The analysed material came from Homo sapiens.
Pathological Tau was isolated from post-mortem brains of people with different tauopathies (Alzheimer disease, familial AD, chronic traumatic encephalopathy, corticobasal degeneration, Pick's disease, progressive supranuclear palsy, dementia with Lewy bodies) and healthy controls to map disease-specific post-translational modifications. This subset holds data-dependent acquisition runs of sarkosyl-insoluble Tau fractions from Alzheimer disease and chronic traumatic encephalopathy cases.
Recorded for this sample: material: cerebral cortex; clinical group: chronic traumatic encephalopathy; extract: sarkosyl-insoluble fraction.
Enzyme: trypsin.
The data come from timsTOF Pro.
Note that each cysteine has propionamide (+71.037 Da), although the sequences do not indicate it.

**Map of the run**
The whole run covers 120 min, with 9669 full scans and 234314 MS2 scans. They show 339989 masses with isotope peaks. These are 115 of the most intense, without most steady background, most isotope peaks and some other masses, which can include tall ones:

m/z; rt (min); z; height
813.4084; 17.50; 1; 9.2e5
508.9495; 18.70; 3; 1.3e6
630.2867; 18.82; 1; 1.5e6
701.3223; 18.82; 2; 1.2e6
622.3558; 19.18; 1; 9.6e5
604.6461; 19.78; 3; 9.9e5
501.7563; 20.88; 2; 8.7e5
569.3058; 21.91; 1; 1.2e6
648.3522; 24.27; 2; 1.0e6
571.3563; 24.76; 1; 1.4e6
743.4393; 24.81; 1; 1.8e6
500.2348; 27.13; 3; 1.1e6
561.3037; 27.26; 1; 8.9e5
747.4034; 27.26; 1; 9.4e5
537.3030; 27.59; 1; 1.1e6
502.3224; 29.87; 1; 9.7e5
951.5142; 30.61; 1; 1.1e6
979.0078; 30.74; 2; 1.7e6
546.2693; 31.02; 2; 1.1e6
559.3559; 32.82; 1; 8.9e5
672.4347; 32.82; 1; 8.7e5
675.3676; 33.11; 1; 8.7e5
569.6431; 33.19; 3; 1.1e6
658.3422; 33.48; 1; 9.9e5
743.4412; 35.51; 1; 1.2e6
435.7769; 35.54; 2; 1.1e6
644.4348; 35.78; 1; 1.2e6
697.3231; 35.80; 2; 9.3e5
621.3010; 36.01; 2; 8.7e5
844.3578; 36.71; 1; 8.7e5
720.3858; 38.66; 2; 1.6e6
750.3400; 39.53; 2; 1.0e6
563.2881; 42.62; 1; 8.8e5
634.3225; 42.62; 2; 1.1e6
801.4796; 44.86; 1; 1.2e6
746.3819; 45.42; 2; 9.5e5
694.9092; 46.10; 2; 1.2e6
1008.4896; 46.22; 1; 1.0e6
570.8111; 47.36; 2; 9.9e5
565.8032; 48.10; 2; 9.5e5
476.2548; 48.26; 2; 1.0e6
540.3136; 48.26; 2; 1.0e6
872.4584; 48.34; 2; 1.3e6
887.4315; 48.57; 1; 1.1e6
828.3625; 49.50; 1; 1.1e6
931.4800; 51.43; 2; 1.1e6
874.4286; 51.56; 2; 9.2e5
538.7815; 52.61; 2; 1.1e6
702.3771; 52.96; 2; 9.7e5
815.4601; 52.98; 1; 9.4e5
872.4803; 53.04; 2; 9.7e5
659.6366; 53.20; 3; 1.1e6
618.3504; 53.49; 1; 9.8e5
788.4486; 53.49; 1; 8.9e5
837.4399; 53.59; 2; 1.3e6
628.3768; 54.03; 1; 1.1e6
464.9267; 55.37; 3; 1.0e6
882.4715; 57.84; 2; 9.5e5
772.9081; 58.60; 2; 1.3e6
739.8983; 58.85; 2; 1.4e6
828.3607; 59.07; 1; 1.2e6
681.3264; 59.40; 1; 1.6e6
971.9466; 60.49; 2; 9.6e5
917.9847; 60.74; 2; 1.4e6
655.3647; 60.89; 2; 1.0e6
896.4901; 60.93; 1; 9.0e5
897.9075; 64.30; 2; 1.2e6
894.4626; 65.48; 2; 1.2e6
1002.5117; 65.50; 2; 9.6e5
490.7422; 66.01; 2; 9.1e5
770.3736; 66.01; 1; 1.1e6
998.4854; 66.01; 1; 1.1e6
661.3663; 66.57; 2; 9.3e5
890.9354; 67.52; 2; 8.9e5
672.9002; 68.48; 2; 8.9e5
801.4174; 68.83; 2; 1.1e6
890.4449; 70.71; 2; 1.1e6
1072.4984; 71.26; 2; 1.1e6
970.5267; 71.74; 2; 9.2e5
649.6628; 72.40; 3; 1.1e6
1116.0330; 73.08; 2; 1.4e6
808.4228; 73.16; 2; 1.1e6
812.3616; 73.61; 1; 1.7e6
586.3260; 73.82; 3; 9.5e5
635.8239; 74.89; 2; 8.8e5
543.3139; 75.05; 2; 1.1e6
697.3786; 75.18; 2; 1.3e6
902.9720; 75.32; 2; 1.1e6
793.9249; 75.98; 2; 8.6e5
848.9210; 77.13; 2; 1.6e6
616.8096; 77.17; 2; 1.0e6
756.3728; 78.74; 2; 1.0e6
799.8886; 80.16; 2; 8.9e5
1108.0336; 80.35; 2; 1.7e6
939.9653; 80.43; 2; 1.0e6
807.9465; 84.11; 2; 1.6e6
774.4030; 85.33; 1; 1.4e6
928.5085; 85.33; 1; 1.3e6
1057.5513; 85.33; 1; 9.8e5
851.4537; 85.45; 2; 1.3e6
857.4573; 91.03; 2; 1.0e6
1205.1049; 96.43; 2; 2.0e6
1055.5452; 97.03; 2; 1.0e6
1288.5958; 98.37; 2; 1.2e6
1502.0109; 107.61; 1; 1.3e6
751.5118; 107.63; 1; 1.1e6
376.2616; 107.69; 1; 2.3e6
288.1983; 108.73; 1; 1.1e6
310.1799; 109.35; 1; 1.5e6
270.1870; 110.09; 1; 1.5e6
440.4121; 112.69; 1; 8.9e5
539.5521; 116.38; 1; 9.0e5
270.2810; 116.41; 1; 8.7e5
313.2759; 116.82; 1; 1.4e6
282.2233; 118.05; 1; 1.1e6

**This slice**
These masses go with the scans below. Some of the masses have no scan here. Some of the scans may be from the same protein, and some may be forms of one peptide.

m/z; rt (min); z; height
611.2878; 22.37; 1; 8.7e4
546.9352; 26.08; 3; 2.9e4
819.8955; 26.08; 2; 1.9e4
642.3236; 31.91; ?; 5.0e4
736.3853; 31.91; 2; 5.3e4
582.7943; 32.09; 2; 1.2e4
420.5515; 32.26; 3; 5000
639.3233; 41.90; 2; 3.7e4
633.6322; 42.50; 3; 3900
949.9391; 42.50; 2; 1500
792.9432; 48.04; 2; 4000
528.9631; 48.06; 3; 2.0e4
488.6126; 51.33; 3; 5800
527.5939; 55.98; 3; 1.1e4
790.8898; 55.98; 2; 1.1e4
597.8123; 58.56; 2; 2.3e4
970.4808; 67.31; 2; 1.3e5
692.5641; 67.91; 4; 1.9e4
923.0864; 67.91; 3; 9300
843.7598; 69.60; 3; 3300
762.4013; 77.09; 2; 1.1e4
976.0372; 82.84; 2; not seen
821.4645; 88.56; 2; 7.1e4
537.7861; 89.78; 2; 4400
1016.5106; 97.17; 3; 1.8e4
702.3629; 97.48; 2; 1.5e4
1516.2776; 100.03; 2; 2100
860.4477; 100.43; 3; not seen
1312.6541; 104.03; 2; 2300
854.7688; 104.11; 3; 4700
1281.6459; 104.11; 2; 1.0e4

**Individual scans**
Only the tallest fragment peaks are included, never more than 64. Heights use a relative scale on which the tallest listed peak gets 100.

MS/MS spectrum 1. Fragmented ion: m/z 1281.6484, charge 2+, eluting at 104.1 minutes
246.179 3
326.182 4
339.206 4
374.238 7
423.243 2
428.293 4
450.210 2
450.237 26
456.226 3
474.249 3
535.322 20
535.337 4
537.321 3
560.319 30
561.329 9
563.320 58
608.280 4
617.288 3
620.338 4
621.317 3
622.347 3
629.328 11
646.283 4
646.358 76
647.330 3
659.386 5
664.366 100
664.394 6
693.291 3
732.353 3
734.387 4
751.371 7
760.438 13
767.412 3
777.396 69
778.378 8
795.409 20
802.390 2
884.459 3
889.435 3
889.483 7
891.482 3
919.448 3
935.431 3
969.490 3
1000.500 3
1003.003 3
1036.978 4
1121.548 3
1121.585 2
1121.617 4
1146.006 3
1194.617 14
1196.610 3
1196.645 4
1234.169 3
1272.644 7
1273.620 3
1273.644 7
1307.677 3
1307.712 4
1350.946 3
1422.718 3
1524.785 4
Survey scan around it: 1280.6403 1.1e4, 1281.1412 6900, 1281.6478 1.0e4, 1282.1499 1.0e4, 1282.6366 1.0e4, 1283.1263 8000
Rank 1: [Gln->pyro-Glu]-QPIQITMPFTDIGTFETVWQVK
How sure: 0.99
Next best: none in contention
Annotated peaks: b6 = 664.366; b6-H2O = 646.358; b7-H2O = 777.396; b5 = 563.320; y4 = 560.319; b4 = 450.237; a5 = 535.322; b7 = 795.409; y10 = 1194.617; y6 = 760.438; b7-NH3 = 778.378; p-H2O++ = 1272.644; y7 = 889.483; y3 = 374.238; y5 = 659.386; internal-PIQ = 339.206; y11 = 1307.712; b6-NH3 = 647.330; y17++ = 1000.500; y12 = 1422.718; y2 = 246.179; y15++ = 884.459; a7 = 767.412

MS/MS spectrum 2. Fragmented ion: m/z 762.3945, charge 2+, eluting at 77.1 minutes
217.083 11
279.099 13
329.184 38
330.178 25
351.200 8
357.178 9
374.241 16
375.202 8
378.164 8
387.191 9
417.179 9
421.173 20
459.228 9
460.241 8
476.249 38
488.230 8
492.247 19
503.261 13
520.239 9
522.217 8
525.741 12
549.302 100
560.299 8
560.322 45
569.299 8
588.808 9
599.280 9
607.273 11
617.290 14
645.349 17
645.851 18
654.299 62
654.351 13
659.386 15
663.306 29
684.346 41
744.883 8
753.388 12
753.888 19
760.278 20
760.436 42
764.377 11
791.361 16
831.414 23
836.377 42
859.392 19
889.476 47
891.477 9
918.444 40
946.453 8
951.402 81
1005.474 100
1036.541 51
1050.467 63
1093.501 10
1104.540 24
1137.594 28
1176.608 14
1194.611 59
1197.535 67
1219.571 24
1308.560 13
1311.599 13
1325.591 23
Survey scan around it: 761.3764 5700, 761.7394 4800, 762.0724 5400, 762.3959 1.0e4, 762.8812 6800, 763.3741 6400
Relative to scan 1, this peptide measures about 1038.51 Da lighter. Shared peaks include that scan's y3, y4, y5, y6, y7 and y10.
Rank 1: TDIGTFETVWQVK
How sure: 0.99
Next best: none in contention
Annotated peaks: y10 = 1194.611; y8 = 1036.541; y7 = 889.476; y4 = 560.322; y6 = 760.436; y9 = 1137.594; p-NH3++ = 753.888; y11-H2O++ 13C = 645.851; y11-H2O++ = 645.349; y3 = 374.241; y5 = 659.386; b6-H2O = 617.290; y10-H2O = 1176.608; y11++ = 654.351; p-H2O++ = 753.388; b2 = 217.083; y10-H2O++ = 588.808; b4 = 387.191; y9-H2O++ = 560.299; a5 = 460.241; b9-H2O = 946.453; internal-TFE = 378.164; y9++ = 569.299; b5 = 488.230

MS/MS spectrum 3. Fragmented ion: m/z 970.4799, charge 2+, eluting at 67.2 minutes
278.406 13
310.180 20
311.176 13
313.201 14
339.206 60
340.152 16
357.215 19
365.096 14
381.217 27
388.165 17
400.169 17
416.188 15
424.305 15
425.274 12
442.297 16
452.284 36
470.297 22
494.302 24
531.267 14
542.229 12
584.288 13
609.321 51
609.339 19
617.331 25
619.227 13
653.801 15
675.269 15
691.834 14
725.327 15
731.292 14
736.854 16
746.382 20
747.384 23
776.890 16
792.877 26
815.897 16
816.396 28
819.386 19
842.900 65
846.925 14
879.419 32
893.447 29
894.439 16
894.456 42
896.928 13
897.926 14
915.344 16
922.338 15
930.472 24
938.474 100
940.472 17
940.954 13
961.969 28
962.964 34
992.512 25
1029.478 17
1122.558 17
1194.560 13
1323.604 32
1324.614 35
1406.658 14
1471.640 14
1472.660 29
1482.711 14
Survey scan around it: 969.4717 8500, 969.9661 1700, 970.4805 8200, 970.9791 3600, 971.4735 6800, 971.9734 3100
Rank 1: AIATLM[Oxidation]SDEVFHDIAYK
How sure: 0.99
Next best: none in contention
Annotated peaks: p-CH4SO++ = 938.474; y14++ = 842.900; b4-H2O = 339.206; y5 = 609.321; b5-H2O = 452.284; y11 13C = 1324.614; y11 = 1323.604; y7 = 893.447; p-NH3++ = 961.969; b15++ 13C = 816.396; y3 = 381.217; y8 = 992.512; b6 = 617.331; y4 = 494.302; b5 = 470.297; y2 = 310.180; y6 = 746.382; b8 = 819.386; b4 = 357.215; b10-H2O = 1029.478; b15++ = 815.897; y11-NH3++ = 653.801; y12-CH4SO = 1406.658; b11 = 1194.560

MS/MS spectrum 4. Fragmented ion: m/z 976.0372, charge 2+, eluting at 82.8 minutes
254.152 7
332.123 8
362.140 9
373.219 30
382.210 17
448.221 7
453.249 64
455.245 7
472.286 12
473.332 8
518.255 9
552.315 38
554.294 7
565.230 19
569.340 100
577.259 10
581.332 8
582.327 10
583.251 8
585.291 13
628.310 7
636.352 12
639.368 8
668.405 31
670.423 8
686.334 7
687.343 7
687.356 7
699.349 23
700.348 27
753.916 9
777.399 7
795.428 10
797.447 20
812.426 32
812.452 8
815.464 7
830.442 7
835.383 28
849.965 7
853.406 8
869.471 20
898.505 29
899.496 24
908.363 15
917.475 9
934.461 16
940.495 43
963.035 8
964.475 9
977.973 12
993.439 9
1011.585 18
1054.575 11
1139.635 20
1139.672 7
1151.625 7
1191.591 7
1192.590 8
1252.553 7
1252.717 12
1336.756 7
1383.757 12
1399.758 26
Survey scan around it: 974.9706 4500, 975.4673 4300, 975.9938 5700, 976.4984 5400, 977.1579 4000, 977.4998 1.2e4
Rank 1: [Formyl]-LQQAVMLGALTEVPVPTR
How sure: 0.85
Next best: none in contention
Annotated peaks: y5 = 569.340; b9 = 940.495; y5-NH3 = 552.315; b7 = 812.426; y6 = 668.405; y3 = 373.219; y8 = 898.505; b6 = 699.349; b8 = 869.471; y11 = 1139.635; y7 = 797.447; y9 = 1011.585; y12 = 1252.717; y13 = 1383.757; y4 = 472.286

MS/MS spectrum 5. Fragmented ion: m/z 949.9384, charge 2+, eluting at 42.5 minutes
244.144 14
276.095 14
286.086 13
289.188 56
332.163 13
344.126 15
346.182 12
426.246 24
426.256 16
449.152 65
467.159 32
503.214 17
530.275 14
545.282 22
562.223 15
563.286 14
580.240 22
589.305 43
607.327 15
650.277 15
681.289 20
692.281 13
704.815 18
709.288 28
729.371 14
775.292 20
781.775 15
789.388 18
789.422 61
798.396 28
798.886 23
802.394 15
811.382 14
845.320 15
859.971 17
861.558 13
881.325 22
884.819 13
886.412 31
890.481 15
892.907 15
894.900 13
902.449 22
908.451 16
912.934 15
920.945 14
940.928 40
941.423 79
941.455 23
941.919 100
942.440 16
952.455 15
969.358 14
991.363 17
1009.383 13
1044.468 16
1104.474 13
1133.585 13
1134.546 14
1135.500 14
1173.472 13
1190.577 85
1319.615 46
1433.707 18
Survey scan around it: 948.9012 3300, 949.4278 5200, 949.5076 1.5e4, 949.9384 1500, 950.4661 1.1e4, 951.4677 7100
Rank 1: ECYLEGDQTSLYHAAK
How sure: 0.99
Next best: none in contention
Annotated peaks: p-NH3++ 13C = 941.919; y11 = 1190.577; p-NH3++ = 941.423; b3-H2O = 449.152; y7 = 789.422; y3 = 289.188; y12 = 1319.615; y5 = 589.305; p-H2O++ = 940.928; b3 = 467.159; b5 = 709.288; y14++ = 798.396; y4 = 426.246; b4 = 580.240; b7 = 881.325; a5 = 681.289; y14-H2O++ = 789.388; y8 = 890.481; b4-H2O = 562.223; b8 = 1009.383; b2-H2O = 286.086

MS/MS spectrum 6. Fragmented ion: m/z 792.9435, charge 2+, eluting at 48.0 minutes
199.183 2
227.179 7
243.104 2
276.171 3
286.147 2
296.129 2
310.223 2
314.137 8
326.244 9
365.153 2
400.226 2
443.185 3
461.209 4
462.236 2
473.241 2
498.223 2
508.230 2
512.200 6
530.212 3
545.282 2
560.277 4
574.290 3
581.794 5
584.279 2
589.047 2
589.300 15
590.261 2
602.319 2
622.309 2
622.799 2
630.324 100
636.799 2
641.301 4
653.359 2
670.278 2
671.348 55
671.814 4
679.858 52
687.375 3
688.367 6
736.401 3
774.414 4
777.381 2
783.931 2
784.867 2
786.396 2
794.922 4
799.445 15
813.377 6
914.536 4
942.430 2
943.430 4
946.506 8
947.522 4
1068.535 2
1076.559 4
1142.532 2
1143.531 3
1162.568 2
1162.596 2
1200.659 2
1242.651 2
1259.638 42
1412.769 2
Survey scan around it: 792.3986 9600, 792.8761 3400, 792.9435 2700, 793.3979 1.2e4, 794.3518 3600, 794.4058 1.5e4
Rank 1: LIVPSEFKPTSPNR
How sure: 0.99
Next best: none in contention
Annotated peaks: y11++ = 630.324; y6 = 671.348; y12++ = 679.858; y11 = 1259.638; internal-PSEFK = 589.300; y7 = 799.445; b3 = 326.244; internal-PSE = 314.137; y8 = 946.506; b2 = 227.179; y10++ = 581.794; b8 = 914.536; y5 = 574.290; y13++ = 736.401; internal-FK = 276.171; a2 = 199.183; y4 = 473.241; y7++ = 400.226; p-H2O++ = 783.931; y10 = 1162.596

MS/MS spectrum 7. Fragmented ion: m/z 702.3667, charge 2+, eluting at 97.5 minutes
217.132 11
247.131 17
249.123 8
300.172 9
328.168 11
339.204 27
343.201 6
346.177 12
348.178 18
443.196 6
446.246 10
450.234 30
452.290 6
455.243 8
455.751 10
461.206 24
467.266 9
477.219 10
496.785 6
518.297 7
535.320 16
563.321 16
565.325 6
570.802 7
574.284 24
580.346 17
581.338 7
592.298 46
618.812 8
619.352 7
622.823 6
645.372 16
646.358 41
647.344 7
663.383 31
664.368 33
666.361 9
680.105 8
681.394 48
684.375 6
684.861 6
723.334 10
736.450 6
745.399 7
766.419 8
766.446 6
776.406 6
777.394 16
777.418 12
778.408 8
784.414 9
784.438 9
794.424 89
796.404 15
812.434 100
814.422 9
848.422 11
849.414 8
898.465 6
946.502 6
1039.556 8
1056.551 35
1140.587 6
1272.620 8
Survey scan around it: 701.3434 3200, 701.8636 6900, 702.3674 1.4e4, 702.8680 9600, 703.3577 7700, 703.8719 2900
Rank 1: QPIQITMPFTDI
How sure: 0.99
Next best: none in contention
Annotated peaks: b7 = 812.434; b7-H2O = 794.424; b6 = 681.394; y5 = 592.298; b9 = 1056.551; b6-NH3 = 664.368; b6-H2O = 663.383; b4-NH3 = 450.234; b3 = 339.204; y5-H2O = 574.284; internal-PFTD = 461.206; y3 = 348.178; b5 = 580.346; y2 = 247.131; b5-NH3 = 563.321; internal-ITM = 346.177; internal-ITM-H2O = 328.168; internal-TMPF = 477.219; y6 = 723.334; b4 = 467.266; a7 = 784.438; b11 = 1272.620; internal-FT = 249.123; internal-PIQI = 452.290; b10-NH3 = 1140.587; internal-QIT = 343.201; internal-PIQITM = 684.375

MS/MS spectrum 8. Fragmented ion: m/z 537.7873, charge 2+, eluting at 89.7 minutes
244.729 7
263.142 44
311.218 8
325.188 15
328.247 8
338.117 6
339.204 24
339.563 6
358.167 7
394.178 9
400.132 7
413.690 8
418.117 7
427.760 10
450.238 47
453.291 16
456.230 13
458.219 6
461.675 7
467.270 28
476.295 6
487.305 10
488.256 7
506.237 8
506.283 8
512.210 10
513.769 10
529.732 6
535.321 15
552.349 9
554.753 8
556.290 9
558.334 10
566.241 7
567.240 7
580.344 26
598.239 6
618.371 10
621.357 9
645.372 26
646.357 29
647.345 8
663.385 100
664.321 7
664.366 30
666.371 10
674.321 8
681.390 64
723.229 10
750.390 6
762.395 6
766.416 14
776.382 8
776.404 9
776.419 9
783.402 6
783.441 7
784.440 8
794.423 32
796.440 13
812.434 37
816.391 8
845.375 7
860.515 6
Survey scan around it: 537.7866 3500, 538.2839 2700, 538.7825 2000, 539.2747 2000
Compared with scan 7, the neutral mass is about 329.16 Da lighter. Shared peaks include scan 7's b3, b4, b5, b6 and b7. Moved by the same mass: that scan's y5 to 263.142 (y2 here), y6 to 394.178 (y3 here).
Rank 1: QPIQITMPF
How sure: 0.98
Next best: none in contention
Annotated peaks: b6-H2O = 663.385; b6 = 681.390; b4-NH3 = 450.238; y2 = 263.142; b7 = 812.434; b7-H2O = 794.423; b6-NH3 = 664.366; b4 = 467.270; b5 = 580.344; b3 = 339.204; a5 = 552.349; y3 = 394.178; a7 = 784.440

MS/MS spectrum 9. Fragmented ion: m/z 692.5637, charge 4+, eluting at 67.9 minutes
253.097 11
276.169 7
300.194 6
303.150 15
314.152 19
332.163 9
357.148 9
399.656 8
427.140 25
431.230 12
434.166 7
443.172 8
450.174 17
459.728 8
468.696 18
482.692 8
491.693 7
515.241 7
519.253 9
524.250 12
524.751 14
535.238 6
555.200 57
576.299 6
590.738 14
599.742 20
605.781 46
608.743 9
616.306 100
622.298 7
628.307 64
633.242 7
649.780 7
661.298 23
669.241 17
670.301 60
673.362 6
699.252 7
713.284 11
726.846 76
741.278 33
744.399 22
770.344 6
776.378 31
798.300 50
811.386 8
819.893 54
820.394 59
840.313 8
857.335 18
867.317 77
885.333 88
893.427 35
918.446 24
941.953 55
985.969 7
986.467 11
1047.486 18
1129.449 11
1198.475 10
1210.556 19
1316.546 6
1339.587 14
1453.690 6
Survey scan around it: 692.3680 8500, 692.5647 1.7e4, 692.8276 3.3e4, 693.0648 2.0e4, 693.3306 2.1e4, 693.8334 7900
Rank 1: DHCQWGSPFSVIEYECKPNETR
How sure: 0.99
Next best: none in contention
Annotated peaks: y5 = 616.306; b7 = 885.333; b7-H2O = 867.317; y11++ = 726.846; y15+++ = 628.307; y10++ = 670.301; y13++ 13C = 820.394; b4 = 555.200; y15++ = 941.953; y13++ = 819.893; b6 = 798.300; y9++ = 605.781; y14++ = 893.427; b5 = 741.278; y12++ = 776.378; b3 = 427.140; y7 = 918.446; y10-H2O++ = 661.298; y6 = 744.399; b10-H2O++ = 599.742; y9 = 1210.556; internal-SPF-H2O = 314.152; y8 = 1047.486; a7 = 857.335; internal-CK = 303.150; y10 = 1339.587; y8++ 13C = 524.751; internal-PFSV = 431.230; y8++ = 524.250; a5 = 713.284; b9 = 1129.449; b2 = 253.097; b10-H2O = 1198.475; y4 = 519.253; internal-SPF = 332.163; b10++ = 608.743; b8-H2O++ = 482.692; y13-NH3++ = 811.386; b7++ = 443.172; y7++ = 459.728; b6++ = 399.656; y2 = 276.169; b7-H2O++ = 434.166; y8-H2O++ = 515.241; b8++ = 491.693; b13-H2O++ = 770.344; internal-SVI = 300.194; internal-IEYE = 535.238

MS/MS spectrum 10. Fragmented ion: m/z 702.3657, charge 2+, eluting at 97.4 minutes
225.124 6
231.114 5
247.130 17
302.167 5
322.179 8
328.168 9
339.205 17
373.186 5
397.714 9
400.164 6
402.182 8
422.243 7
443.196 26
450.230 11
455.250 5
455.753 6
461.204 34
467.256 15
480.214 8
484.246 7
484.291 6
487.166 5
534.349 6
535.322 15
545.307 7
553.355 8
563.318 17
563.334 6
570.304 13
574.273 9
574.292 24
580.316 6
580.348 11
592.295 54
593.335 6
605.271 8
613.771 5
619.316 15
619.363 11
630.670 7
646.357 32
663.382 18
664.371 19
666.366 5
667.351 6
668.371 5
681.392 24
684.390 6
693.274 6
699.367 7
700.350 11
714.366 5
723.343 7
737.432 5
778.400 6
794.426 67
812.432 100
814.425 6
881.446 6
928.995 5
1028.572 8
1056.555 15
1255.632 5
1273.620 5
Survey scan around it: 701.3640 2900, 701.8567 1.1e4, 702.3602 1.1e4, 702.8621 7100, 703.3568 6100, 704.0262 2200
Same precursor as scan 7 and at about the same time. Recurring here: that scan's b4, b5, b6, b7, b9, y2, y5 and y6.
Rank 1: QPIQITMPFTDI
How sure: 0.99
Next best: none in contention
Annotated peaks: b7 = 812.432; b7-H2O = 794.426; y5 = 592.295; internal-PFTD = 461.204; y5-H2O = 574.292; b6 = 681.392; b6-NH3 = 664.371; b6-H2O = 663.382; b5-NH3 = 563.318; y2 = 247.130; b3 = 339.205; b4 = 467.256; b9 = 1056.555; b4-NH3 = 450.230; b5 = 580.348; b3-NH3 = 322.179; y6 = 723.343

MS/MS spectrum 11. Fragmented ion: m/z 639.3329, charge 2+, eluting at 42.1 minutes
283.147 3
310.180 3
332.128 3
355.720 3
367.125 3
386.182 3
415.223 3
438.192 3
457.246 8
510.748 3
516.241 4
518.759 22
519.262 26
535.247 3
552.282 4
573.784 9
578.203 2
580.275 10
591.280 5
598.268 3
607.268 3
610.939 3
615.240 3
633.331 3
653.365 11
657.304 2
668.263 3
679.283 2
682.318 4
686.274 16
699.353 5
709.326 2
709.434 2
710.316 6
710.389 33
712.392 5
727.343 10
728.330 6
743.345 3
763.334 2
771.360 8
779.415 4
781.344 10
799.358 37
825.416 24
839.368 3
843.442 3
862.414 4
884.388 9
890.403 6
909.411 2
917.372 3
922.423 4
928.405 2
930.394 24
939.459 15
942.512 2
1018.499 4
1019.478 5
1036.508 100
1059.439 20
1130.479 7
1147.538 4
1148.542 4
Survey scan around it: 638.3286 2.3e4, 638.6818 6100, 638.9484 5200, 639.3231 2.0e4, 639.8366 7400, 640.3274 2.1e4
Rank 1: IQPNDGPVFYK
How sure: 0.99
Next best: none in contention
Annotated peaks: y9 = 1036.508; y6 = 710.389; y9++ 13C = 519.262; y7 = 825.416; y9++ = 518.759; y8 = 939.459; y5 = 653.365; internal-PNDGPV = 580.275; y10-H2O++ = 573.784; y3 = 457.246; y9-NH3 = 1019.478; y9-H2O = 1018.499; y8-NH3 = 922.423; y10-NH3 13C = 1148.542; y10-NH3 = 1147.538; y2 = 310.180

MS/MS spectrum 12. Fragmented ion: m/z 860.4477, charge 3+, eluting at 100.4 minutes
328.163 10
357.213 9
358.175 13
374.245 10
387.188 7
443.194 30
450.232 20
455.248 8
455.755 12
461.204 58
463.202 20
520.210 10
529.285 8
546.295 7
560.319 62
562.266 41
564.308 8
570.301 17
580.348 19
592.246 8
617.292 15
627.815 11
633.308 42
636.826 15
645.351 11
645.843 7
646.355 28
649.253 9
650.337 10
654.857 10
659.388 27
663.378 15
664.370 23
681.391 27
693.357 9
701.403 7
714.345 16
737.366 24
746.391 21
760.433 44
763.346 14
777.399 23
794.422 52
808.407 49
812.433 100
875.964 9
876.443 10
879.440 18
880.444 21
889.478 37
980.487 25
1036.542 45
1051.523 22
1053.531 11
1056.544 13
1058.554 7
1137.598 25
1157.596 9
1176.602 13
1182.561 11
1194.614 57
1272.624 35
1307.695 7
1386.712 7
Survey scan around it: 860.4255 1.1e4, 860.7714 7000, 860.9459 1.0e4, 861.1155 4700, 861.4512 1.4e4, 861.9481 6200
Compared with scan 1, the neutral mass is about 17.04 Da heavier. Shared peaks include that scan's y3, y4, y5, y6, y7, y10 and y11. Shifted by that mass: that scan's b5 to 580.348, b6 to 681.391, b7 to 812.433.
Rank 1: QPIQITMPFTDIGTFETVWQVK
How sure: 0.99
Next best: none in contention
Annotated peaks: b7 = 812.433; y4 = 560.319; internal-PFTD = 461.204; y10 = 1194.614; b7-H2O = 794.422; y8 = 1036.542; y6 = 760.433; y7 = 889.478; b11 = 1272.624; y5 = 659.388; b6 = 681.391; y9 = 1137.598; b6-NH3 = 664.370; b4-NH3 = 450.232; b5 = 580.348; b6-H2O = 663.378; y10-H2O = 1176.602; b9 = 1056.544; y11-H2O++ = 645.351; y3 = 374.245; y3-NH3 = 357.213; b10 = 1157.596; internal-TDIG = 387.188; y11-NH3++ = 645.843; y11 = 1307.695

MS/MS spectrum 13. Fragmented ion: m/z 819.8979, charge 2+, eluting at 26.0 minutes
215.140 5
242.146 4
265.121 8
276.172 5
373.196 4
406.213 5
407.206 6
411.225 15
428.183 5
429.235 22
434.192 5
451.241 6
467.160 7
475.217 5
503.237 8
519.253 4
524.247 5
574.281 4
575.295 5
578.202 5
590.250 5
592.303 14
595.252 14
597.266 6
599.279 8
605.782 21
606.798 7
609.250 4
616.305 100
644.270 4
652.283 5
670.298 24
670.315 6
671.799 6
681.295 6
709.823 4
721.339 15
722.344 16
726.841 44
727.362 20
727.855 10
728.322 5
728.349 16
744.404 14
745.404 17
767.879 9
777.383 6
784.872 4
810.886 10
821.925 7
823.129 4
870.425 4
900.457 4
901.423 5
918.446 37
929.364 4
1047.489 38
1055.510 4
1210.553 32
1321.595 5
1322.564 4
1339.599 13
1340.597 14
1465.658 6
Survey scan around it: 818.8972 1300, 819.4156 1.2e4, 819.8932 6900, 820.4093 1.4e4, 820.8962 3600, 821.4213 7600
Against scan 9, the neutral mass is about 1128.44 Da lighter. Shared peaks include that scan's y7, y8, y8++, y9, y9++, y10, y10++ and y11++.
Rank 1: SVIEYECKPNETR
How sure: 0.99
Next best: none in contention
Annotated peaks: y5 = 616.305; y11++ = 726.841; y8 = 1047.489; y7 = 918.446; y9 = 1210.553; y10++ = 670.298; b4 = 429.235; y9++ = 605.782; b6 = 721.339; b4-H2O = 411.225; b5 = 592.303; y10 13C = 1340.597; y6 = 744.404; internal-YECK = 595.252; y10 = 1339.599; p-H2O++ = 810.886; y5-NH3 = 599.279; b8-H2O++ = 503.237; internal-YEC = 467.160; y9-NH3++ = 597.266; y7-NH3 = 901.423; y10-H2O = 1321.595; y8++ = 524.247; y10-NH3 = 1322.564; y4 = 519.253; b5-H2O = 574.281

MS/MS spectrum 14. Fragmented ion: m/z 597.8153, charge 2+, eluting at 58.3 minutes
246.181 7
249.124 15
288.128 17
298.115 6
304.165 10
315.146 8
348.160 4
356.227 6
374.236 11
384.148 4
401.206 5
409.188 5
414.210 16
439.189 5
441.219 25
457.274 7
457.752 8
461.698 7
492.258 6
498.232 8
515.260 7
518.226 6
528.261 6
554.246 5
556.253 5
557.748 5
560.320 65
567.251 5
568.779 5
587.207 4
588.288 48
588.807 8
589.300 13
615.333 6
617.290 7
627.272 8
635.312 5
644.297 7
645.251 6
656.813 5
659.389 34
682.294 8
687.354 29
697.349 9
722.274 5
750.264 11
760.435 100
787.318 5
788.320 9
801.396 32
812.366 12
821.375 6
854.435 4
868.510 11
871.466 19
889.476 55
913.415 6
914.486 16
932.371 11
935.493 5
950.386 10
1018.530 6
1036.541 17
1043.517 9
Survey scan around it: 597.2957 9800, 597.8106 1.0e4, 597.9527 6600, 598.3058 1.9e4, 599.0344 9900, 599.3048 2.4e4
Relative to scan 2, the neutral mass is about 329.16 Da lighter. The peaks in common include scan 2's y3, y4, y5, y6, y7 and y8.
Rank 1: GTFETVWQVK
How sure: 0.99
Next best: none in contention
Annotated peaks: y6 = 760.435; y4 = 560.320; y7 = 889.476; y5 = 659.389; y7-H2O = 871.466; y8 = 1036.541; internal-VWQ = 414.210; internal-TF = 249.124; p-NH3++ = 589.300; y3 = 374.236; p-H2O++ = 588.807; internal-WQ = 315.146; b6-H2O = 617.290; internal-TVWQ = 515.260; y2 = 246.181; y8-H2O = 1018.530; y3-H2O = 356.227; b7 = 821.375; b5-H2O = 518.226; b6 = 635.312

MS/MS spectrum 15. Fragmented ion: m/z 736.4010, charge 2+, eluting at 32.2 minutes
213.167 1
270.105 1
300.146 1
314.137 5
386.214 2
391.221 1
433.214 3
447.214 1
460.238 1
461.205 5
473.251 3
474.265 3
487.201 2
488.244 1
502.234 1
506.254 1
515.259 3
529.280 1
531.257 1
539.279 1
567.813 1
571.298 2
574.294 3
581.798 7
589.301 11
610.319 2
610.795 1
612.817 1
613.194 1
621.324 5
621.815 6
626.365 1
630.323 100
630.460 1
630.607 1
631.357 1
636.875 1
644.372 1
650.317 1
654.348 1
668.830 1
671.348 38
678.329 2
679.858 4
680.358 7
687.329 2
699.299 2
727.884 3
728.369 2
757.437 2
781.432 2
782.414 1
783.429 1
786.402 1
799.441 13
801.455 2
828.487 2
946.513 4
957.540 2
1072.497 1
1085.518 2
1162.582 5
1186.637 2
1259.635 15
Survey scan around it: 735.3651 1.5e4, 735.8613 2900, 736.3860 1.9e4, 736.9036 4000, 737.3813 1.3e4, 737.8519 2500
Against scan 6, the neutral mass is about 113.09 Da lighter. The peaks in common include scan 6's y6, y7, y8, y10, y10++, y11, y11++ and y12++. Shifted by that mass: that scan's b8 to 801.455 (b7 here).
Rank 1: IVPSEFKPTSPNR
How sure: 0.99
Next best: none in contention
Annotated peaks: y11++ = 630.323; y6 = 671.348; y11 = 1259.635; y7 = 799.441; internal-PSEFK = 589.301; y10++ = 581.798; y11-NH3++ = 621.815; y11-H2O++ = 621.324; internal-PSEF = 461.205; internal-PSE = 314.137; y10 = 1162.582; y8 = 946.513; y12++ = 679.858; p-NH3++ = 727.884; y4 = 473.251; y5 = 574.294; y3 = 386.214; y7-H2O = 781.432; b7 = 801.455; y7-NH3 = 782.414; b7-H2O = 783.429; y7-H2O++ = 391.221; y9-H2O++ = 529.280

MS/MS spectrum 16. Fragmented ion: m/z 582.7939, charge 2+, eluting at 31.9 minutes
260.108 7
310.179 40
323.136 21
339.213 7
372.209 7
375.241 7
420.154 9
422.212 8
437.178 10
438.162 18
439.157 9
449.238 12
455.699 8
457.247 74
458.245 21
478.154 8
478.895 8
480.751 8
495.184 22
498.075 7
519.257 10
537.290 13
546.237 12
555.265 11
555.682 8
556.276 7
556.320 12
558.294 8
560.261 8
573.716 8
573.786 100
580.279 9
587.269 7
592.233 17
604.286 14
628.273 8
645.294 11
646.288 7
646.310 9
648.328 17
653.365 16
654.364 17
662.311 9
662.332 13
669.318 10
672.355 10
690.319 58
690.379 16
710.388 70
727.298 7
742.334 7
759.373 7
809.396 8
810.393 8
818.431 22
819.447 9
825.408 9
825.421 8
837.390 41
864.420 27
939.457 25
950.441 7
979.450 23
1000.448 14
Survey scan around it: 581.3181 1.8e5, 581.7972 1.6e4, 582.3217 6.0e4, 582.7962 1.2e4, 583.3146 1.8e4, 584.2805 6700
Relative to scan 11, the neutral mass is about 113.08 Da lighter. Shared peaks include scan 11's y2, y3, y5, y6, y7 and y8.
Rank 1: QPNDGPVFYK
How sure: 0.99
Next best: none in contention
Annotated peaks: p-H2O++ = 573.786; y3 = 457.247; y6 = 710.388; b7-H2O = 690.319; b8-H2O = 837.390; y2 = 310.179; y8 = 939.457; b5-NH3 = 495.184; b3-NH3 = 323.136; b4-NH3 = 438.162; b6-NH3 = 592.233; y5 = 653.365; b9-H2O = 1000.448; y4 = 556.320; b4-H2O = 437.178; y7 = 825.408

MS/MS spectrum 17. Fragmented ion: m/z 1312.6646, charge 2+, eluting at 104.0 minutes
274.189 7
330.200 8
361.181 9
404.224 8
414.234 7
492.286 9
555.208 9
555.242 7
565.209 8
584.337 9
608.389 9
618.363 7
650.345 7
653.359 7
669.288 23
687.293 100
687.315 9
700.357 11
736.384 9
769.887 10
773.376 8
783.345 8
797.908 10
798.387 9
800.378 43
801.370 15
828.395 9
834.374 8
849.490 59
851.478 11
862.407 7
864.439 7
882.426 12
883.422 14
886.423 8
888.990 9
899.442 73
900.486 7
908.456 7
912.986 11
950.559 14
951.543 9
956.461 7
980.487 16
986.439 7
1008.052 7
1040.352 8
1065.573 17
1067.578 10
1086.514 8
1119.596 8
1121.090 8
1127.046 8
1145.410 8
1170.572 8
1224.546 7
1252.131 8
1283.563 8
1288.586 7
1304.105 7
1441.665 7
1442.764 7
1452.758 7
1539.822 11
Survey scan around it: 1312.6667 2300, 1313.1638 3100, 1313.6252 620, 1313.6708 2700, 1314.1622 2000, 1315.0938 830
Rank 1: DAEASNVLVGEVDFLDTPFIAFVR
How sure: 0.90
Next best: none in contention
Annotated peaks: b7 = 687.293; b9 = 899.442; y7 = 849.490; b8 = 800.378; b7-H2O = 669.288; y9 = 1065.573; b9-NH3 13C = 883.422; y8 = 950.559; b9-NH3 = 882.426; y13 = 1539.822; y16++ = 912.986; y19-NH3++ = 1067.578; y4 = 492.286; b8-NH3 = 783.345; y20++ = 1119.596; y3-NH3 = 404.224; internal-SNVL = 414.234; b10 = 956.461; y2 = 274.189

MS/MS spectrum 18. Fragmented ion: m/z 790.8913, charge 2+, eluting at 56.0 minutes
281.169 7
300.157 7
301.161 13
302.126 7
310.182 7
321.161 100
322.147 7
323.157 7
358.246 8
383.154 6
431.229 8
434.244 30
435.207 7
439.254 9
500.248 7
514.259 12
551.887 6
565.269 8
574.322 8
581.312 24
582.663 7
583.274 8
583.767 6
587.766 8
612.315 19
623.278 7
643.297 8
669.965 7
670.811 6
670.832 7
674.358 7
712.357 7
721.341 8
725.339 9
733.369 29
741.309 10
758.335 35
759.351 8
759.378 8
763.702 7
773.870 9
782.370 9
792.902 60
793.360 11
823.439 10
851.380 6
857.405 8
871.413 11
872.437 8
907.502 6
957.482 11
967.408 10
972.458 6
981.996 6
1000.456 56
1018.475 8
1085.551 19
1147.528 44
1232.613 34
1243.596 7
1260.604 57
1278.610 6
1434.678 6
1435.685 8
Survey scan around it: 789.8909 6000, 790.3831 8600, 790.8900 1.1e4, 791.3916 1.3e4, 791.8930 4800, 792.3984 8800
Rank 1: DIEREDIEFICK
How sure: 0.99
Next best: none in contention
Annotated peaks: y2 = 321.161; b10 = 1260.604; b8 = 1000.456; b9 = 1147.528; b6 = 758.335; a10 = 1232.613; y3 = 434.244; y11++ = 733.369; y4 = 581.312; y9++ = 612.315; b4 = 514.259; b7 = 871.413; y6 = 823.439; b6-NH3 = 741.309; p-NH3++ = 782.370; b11 13C = 1435.685; b9-H2O++ = 565.269; b5 = 643.297; internal-FIC = 435.207; b10-NH3 = 1243.596; b11 = 1434.678; a8 = 972.458

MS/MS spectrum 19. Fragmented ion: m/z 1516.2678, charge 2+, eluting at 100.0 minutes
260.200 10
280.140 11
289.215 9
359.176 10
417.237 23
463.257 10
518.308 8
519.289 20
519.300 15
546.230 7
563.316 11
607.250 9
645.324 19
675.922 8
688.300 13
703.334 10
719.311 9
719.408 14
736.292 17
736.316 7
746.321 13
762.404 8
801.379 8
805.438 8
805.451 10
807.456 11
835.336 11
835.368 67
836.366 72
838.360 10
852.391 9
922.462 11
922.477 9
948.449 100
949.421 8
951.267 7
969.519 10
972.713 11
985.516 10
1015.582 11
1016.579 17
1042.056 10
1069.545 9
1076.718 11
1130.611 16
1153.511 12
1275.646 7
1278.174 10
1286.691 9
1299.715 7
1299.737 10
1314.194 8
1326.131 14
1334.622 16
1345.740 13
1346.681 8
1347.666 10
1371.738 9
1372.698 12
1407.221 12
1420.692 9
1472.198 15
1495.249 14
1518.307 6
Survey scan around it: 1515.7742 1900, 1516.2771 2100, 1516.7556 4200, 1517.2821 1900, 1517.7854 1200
Rank 1: AFADAMEVIPSTLAENAGLN[Deamidated]PISTVTELR
How sure: 0.35
Next best: AFADAMEVIPSTLAENAGLNPISTVTELR isolated at M+1, probability 0.10; AFADAMEVIPSTLAENAGLNPISTVTELR[Deamidated], probability 0.10
Annotated peaks, assuming the first: b9 = 948.449; b8 13C = 836.366; b8 = 835.368; b7 = 736.292; y10 = 1130.611; y27++ = 1407.221; y9 = 1015.582; y19-NH3++ = 985.516; y13 = 1371.738; b6 = 607.250; y7 = 805.438; b13 = 1346.681; y25++ = 1314.194

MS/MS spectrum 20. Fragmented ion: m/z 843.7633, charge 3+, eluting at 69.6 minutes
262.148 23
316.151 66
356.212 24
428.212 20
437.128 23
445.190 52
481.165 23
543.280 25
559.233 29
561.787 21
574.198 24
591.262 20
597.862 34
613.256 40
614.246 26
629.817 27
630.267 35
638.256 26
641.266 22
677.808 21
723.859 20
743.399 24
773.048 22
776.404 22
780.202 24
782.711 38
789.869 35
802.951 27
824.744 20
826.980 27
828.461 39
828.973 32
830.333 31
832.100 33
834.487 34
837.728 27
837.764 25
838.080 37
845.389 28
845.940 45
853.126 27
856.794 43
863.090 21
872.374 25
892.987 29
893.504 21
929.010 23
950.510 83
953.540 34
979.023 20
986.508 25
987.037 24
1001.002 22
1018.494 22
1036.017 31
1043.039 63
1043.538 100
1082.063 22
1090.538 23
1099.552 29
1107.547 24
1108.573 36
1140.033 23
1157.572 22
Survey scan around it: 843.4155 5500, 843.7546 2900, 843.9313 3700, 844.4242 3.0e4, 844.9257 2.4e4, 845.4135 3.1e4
Rank 1: SDIENADESSSSILKPLISPAAER
How sure: 0.90
Next best: none in contention
Annotated peaks: y20++ 13C = 1043.538; y18++ = 950.510; b3 = 316.151; y20++ = 1043.039; b4 = 445.190; b6-NH3 = 613.256; y16++ = 828.461; p-NH3+++ = 838.080; b6 = 630.267; y11++ = 597.862; y9 = 953.540; y17++ = 892.987; b5 = 559.233; y5 = 543.280; p-H2O+++ = 837.764; y21++ = 1107.547; y7 = 743.399; y22+++ = 776.404; internal-IENA = 428.212

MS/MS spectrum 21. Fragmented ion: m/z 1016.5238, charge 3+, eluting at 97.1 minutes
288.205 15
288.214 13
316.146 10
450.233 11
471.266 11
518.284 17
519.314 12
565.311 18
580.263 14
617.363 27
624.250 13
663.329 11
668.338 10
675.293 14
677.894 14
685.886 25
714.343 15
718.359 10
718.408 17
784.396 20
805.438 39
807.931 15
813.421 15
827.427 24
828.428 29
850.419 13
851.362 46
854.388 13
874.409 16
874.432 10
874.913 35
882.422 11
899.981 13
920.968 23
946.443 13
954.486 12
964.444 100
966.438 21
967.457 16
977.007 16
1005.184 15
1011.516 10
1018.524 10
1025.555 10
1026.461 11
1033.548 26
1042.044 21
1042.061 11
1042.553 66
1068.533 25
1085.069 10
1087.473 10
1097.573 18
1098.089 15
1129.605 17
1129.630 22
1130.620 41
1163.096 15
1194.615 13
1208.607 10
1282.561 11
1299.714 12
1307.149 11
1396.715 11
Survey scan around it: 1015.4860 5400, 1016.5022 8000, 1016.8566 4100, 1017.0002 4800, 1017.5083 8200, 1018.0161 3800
Rank 1: AFADAM[Oxidation]EVIPSTLAENAGLNPISTVTELR isolated at M+1
How sure: 0.50
Next best: AFADAM[Oxidation]EVIPSTLAEN[Deamidated]AGLNPISTVTELR, probability 0.30
Annotated peaks, assuming the first: b9 = 964.444; b8 = 851.362; y7 = 805.438; y5 = 617.363; y20-NH3++ = 1033.548; y13++ = 685.886; y10 = 1129.630; y10++ = 565.311; y6 = 718.408; y4 = 518.284; y2 = 288.205; b9-H2O = 946.443; y12 = 1299.714; y20++ = 1042.061

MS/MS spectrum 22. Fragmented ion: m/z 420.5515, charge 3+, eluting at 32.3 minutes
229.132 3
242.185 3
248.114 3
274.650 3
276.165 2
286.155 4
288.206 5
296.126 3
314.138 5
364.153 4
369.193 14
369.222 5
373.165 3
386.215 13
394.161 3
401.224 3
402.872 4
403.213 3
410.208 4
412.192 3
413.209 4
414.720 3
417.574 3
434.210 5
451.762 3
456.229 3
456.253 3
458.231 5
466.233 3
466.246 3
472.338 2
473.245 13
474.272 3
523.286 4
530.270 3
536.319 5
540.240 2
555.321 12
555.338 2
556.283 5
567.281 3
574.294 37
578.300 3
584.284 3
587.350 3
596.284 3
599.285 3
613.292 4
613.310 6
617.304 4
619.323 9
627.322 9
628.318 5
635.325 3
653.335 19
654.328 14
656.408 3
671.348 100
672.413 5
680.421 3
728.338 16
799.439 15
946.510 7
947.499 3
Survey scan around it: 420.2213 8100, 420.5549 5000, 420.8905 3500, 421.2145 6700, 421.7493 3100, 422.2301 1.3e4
Against scan 15, this peptide measures about 212.15 Da lighter. Recurring here: scan 15's y3, y4, y5, y6, y7 and y8.
Rank 1: PSEFKPTSPNR
How sure: 0.99
Next best: none in contention
Annotated peaks: y6 = 671.348; y5 = 574.294; y6-H2O = 653.335; y7 = 799.439; y3-NH3 = 369.193; y4 = 473.245; y3 = 386.215; y8 = 946.510; b3 = 314.138; y5-H2O = 556.283; internal-SEF = 364.153; internal-FKPT = 474.272; b3-H2O = 296.126

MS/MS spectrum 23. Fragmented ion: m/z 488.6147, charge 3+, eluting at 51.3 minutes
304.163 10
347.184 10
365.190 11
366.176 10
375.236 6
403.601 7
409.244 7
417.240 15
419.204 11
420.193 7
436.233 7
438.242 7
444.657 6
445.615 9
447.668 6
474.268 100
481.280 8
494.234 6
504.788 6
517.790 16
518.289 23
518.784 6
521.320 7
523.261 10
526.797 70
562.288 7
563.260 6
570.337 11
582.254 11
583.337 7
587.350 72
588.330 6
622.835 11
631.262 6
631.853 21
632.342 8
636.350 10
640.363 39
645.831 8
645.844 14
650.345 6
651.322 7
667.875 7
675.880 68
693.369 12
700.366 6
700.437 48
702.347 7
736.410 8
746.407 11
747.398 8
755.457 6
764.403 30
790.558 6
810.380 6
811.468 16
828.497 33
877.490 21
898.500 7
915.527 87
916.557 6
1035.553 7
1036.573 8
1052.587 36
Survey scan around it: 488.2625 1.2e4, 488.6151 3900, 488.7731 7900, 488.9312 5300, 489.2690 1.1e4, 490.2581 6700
Rank 1: LANIHSQLLGLER
How sure: 0.99
Next best: none in contention
Annotated peaks: y4 = 474.268; y8 = 915.527; y5 = 587.350; y9++ = 526.797; y12++ = 675.880; y6 = 700.437; y11++ = 640.363; y9 = 1052.587; y7 = 828.497; b7 = 764.403; y9-NH3++ = 518.289; y11-NH3++ = 631.853; b8 = 877.490; y9-H2O++ = 517.790; y7-NH3 = 811.468; b6 = 636.350; y2 = 304.163; a7 = 736.410; y9-NH3 = 1035.553; y8-NH3 = 898.500; y10++ = 583.337; internal-ANIH = 436.233

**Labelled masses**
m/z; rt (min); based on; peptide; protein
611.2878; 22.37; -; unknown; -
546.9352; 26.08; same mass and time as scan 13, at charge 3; SVIEYECKPNETR; CNRIP1
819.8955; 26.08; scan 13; SVIEYECKPNETR; CNRIP1
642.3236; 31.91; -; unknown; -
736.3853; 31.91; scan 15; IVPSEFKPTSPNR; SLC4A4
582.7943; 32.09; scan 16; QPNDGPVFYK; CNRIP1
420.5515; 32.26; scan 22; PSEFKPTSPNR; SLC4A4
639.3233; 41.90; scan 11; IQPNDGPVFYK; CNRIP1
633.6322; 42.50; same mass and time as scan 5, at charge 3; ECYLEGDQTSLYHAAK; VPS33A
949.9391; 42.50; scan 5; ECYLEGDQTSLYHAAK; VPS33A
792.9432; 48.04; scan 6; LIVPSEFKPTSPNR; SLC4A4
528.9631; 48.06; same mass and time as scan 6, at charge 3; LIVPSEFKPTSPNR; SLC4A4
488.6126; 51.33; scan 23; LANIHSQLLGLER; TTYH1
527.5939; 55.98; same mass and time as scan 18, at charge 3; DIEREDIEFICK; CCT4
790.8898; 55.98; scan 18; DIEREDIEFICK; CCT4
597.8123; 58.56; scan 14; GTFETVWQVK; CNRIP1
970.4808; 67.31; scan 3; AIATLM[Oxidation]SDEVFHDIAYK; SLC4A4
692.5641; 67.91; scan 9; DHCQWGSPFSVIEYECKPNETR; CNRIP1
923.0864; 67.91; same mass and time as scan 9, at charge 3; DHCQWGSPFSVIEYECKPNETR; CNRIP1
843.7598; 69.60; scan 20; SDIENADESSSSILKPLISPAAER; SLC4A4
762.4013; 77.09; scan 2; TDIGTFETVWQVK; CNRIP1
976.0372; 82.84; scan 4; [Formyl]-LQQAVMLGALTEVPVPTR; SLC4A4
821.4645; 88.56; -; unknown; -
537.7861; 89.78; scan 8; QPIQITMPF; CNRIP1
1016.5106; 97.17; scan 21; AFADAM[Oxidation]EVIPSTLAENAGLNPISTVTELR isolated at M+1 (uncertain); CCT4, if the peptide is right
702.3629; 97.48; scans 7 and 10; QPIQITMPFTDI; CNRIP1
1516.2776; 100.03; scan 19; AFADAMEVIPSTLAENAGLN[Deamidated]PISTVTELR (only a guess); CCT4, if the peptide is right
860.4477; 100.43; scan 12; QPIQITMPFTDIGTFETVWQVK; CNRIP1
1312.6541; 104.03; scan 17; DAEASNVLVGEVDFLDTPFIAFVR; SLC4A4
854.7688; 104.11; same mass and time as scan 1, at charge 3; [Gln->pyro-Glu]-QPIQITMPFTDIGTFETVWQVK; CNRIP1
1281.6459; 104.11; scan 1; [Gln->pyro-Glu]-QPIQITMPFTDIGTFETVWQVK; CNRIP1

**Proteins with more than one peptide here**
- Scans 1, 2, 7, 8, 9, 10, 11, 12, 13, 14 and 16: 9 peptides of CB1 cannabinoid receptor-interacting protein 1 (CNRIP1, Q96F85). These scans cover residues 16-26, 103-124 and 132-153 of its 164 residues.
- Scans 3, 4, 6, 15, 17, 20 and 22: 7 peptides of Electrogenic sodium bicarbonate cotransporter 1 (SLC4A4, Q9Y6R1). These scans cover residues 68-91, 281-322, 343-359 and 753-766 of its 1079 residues.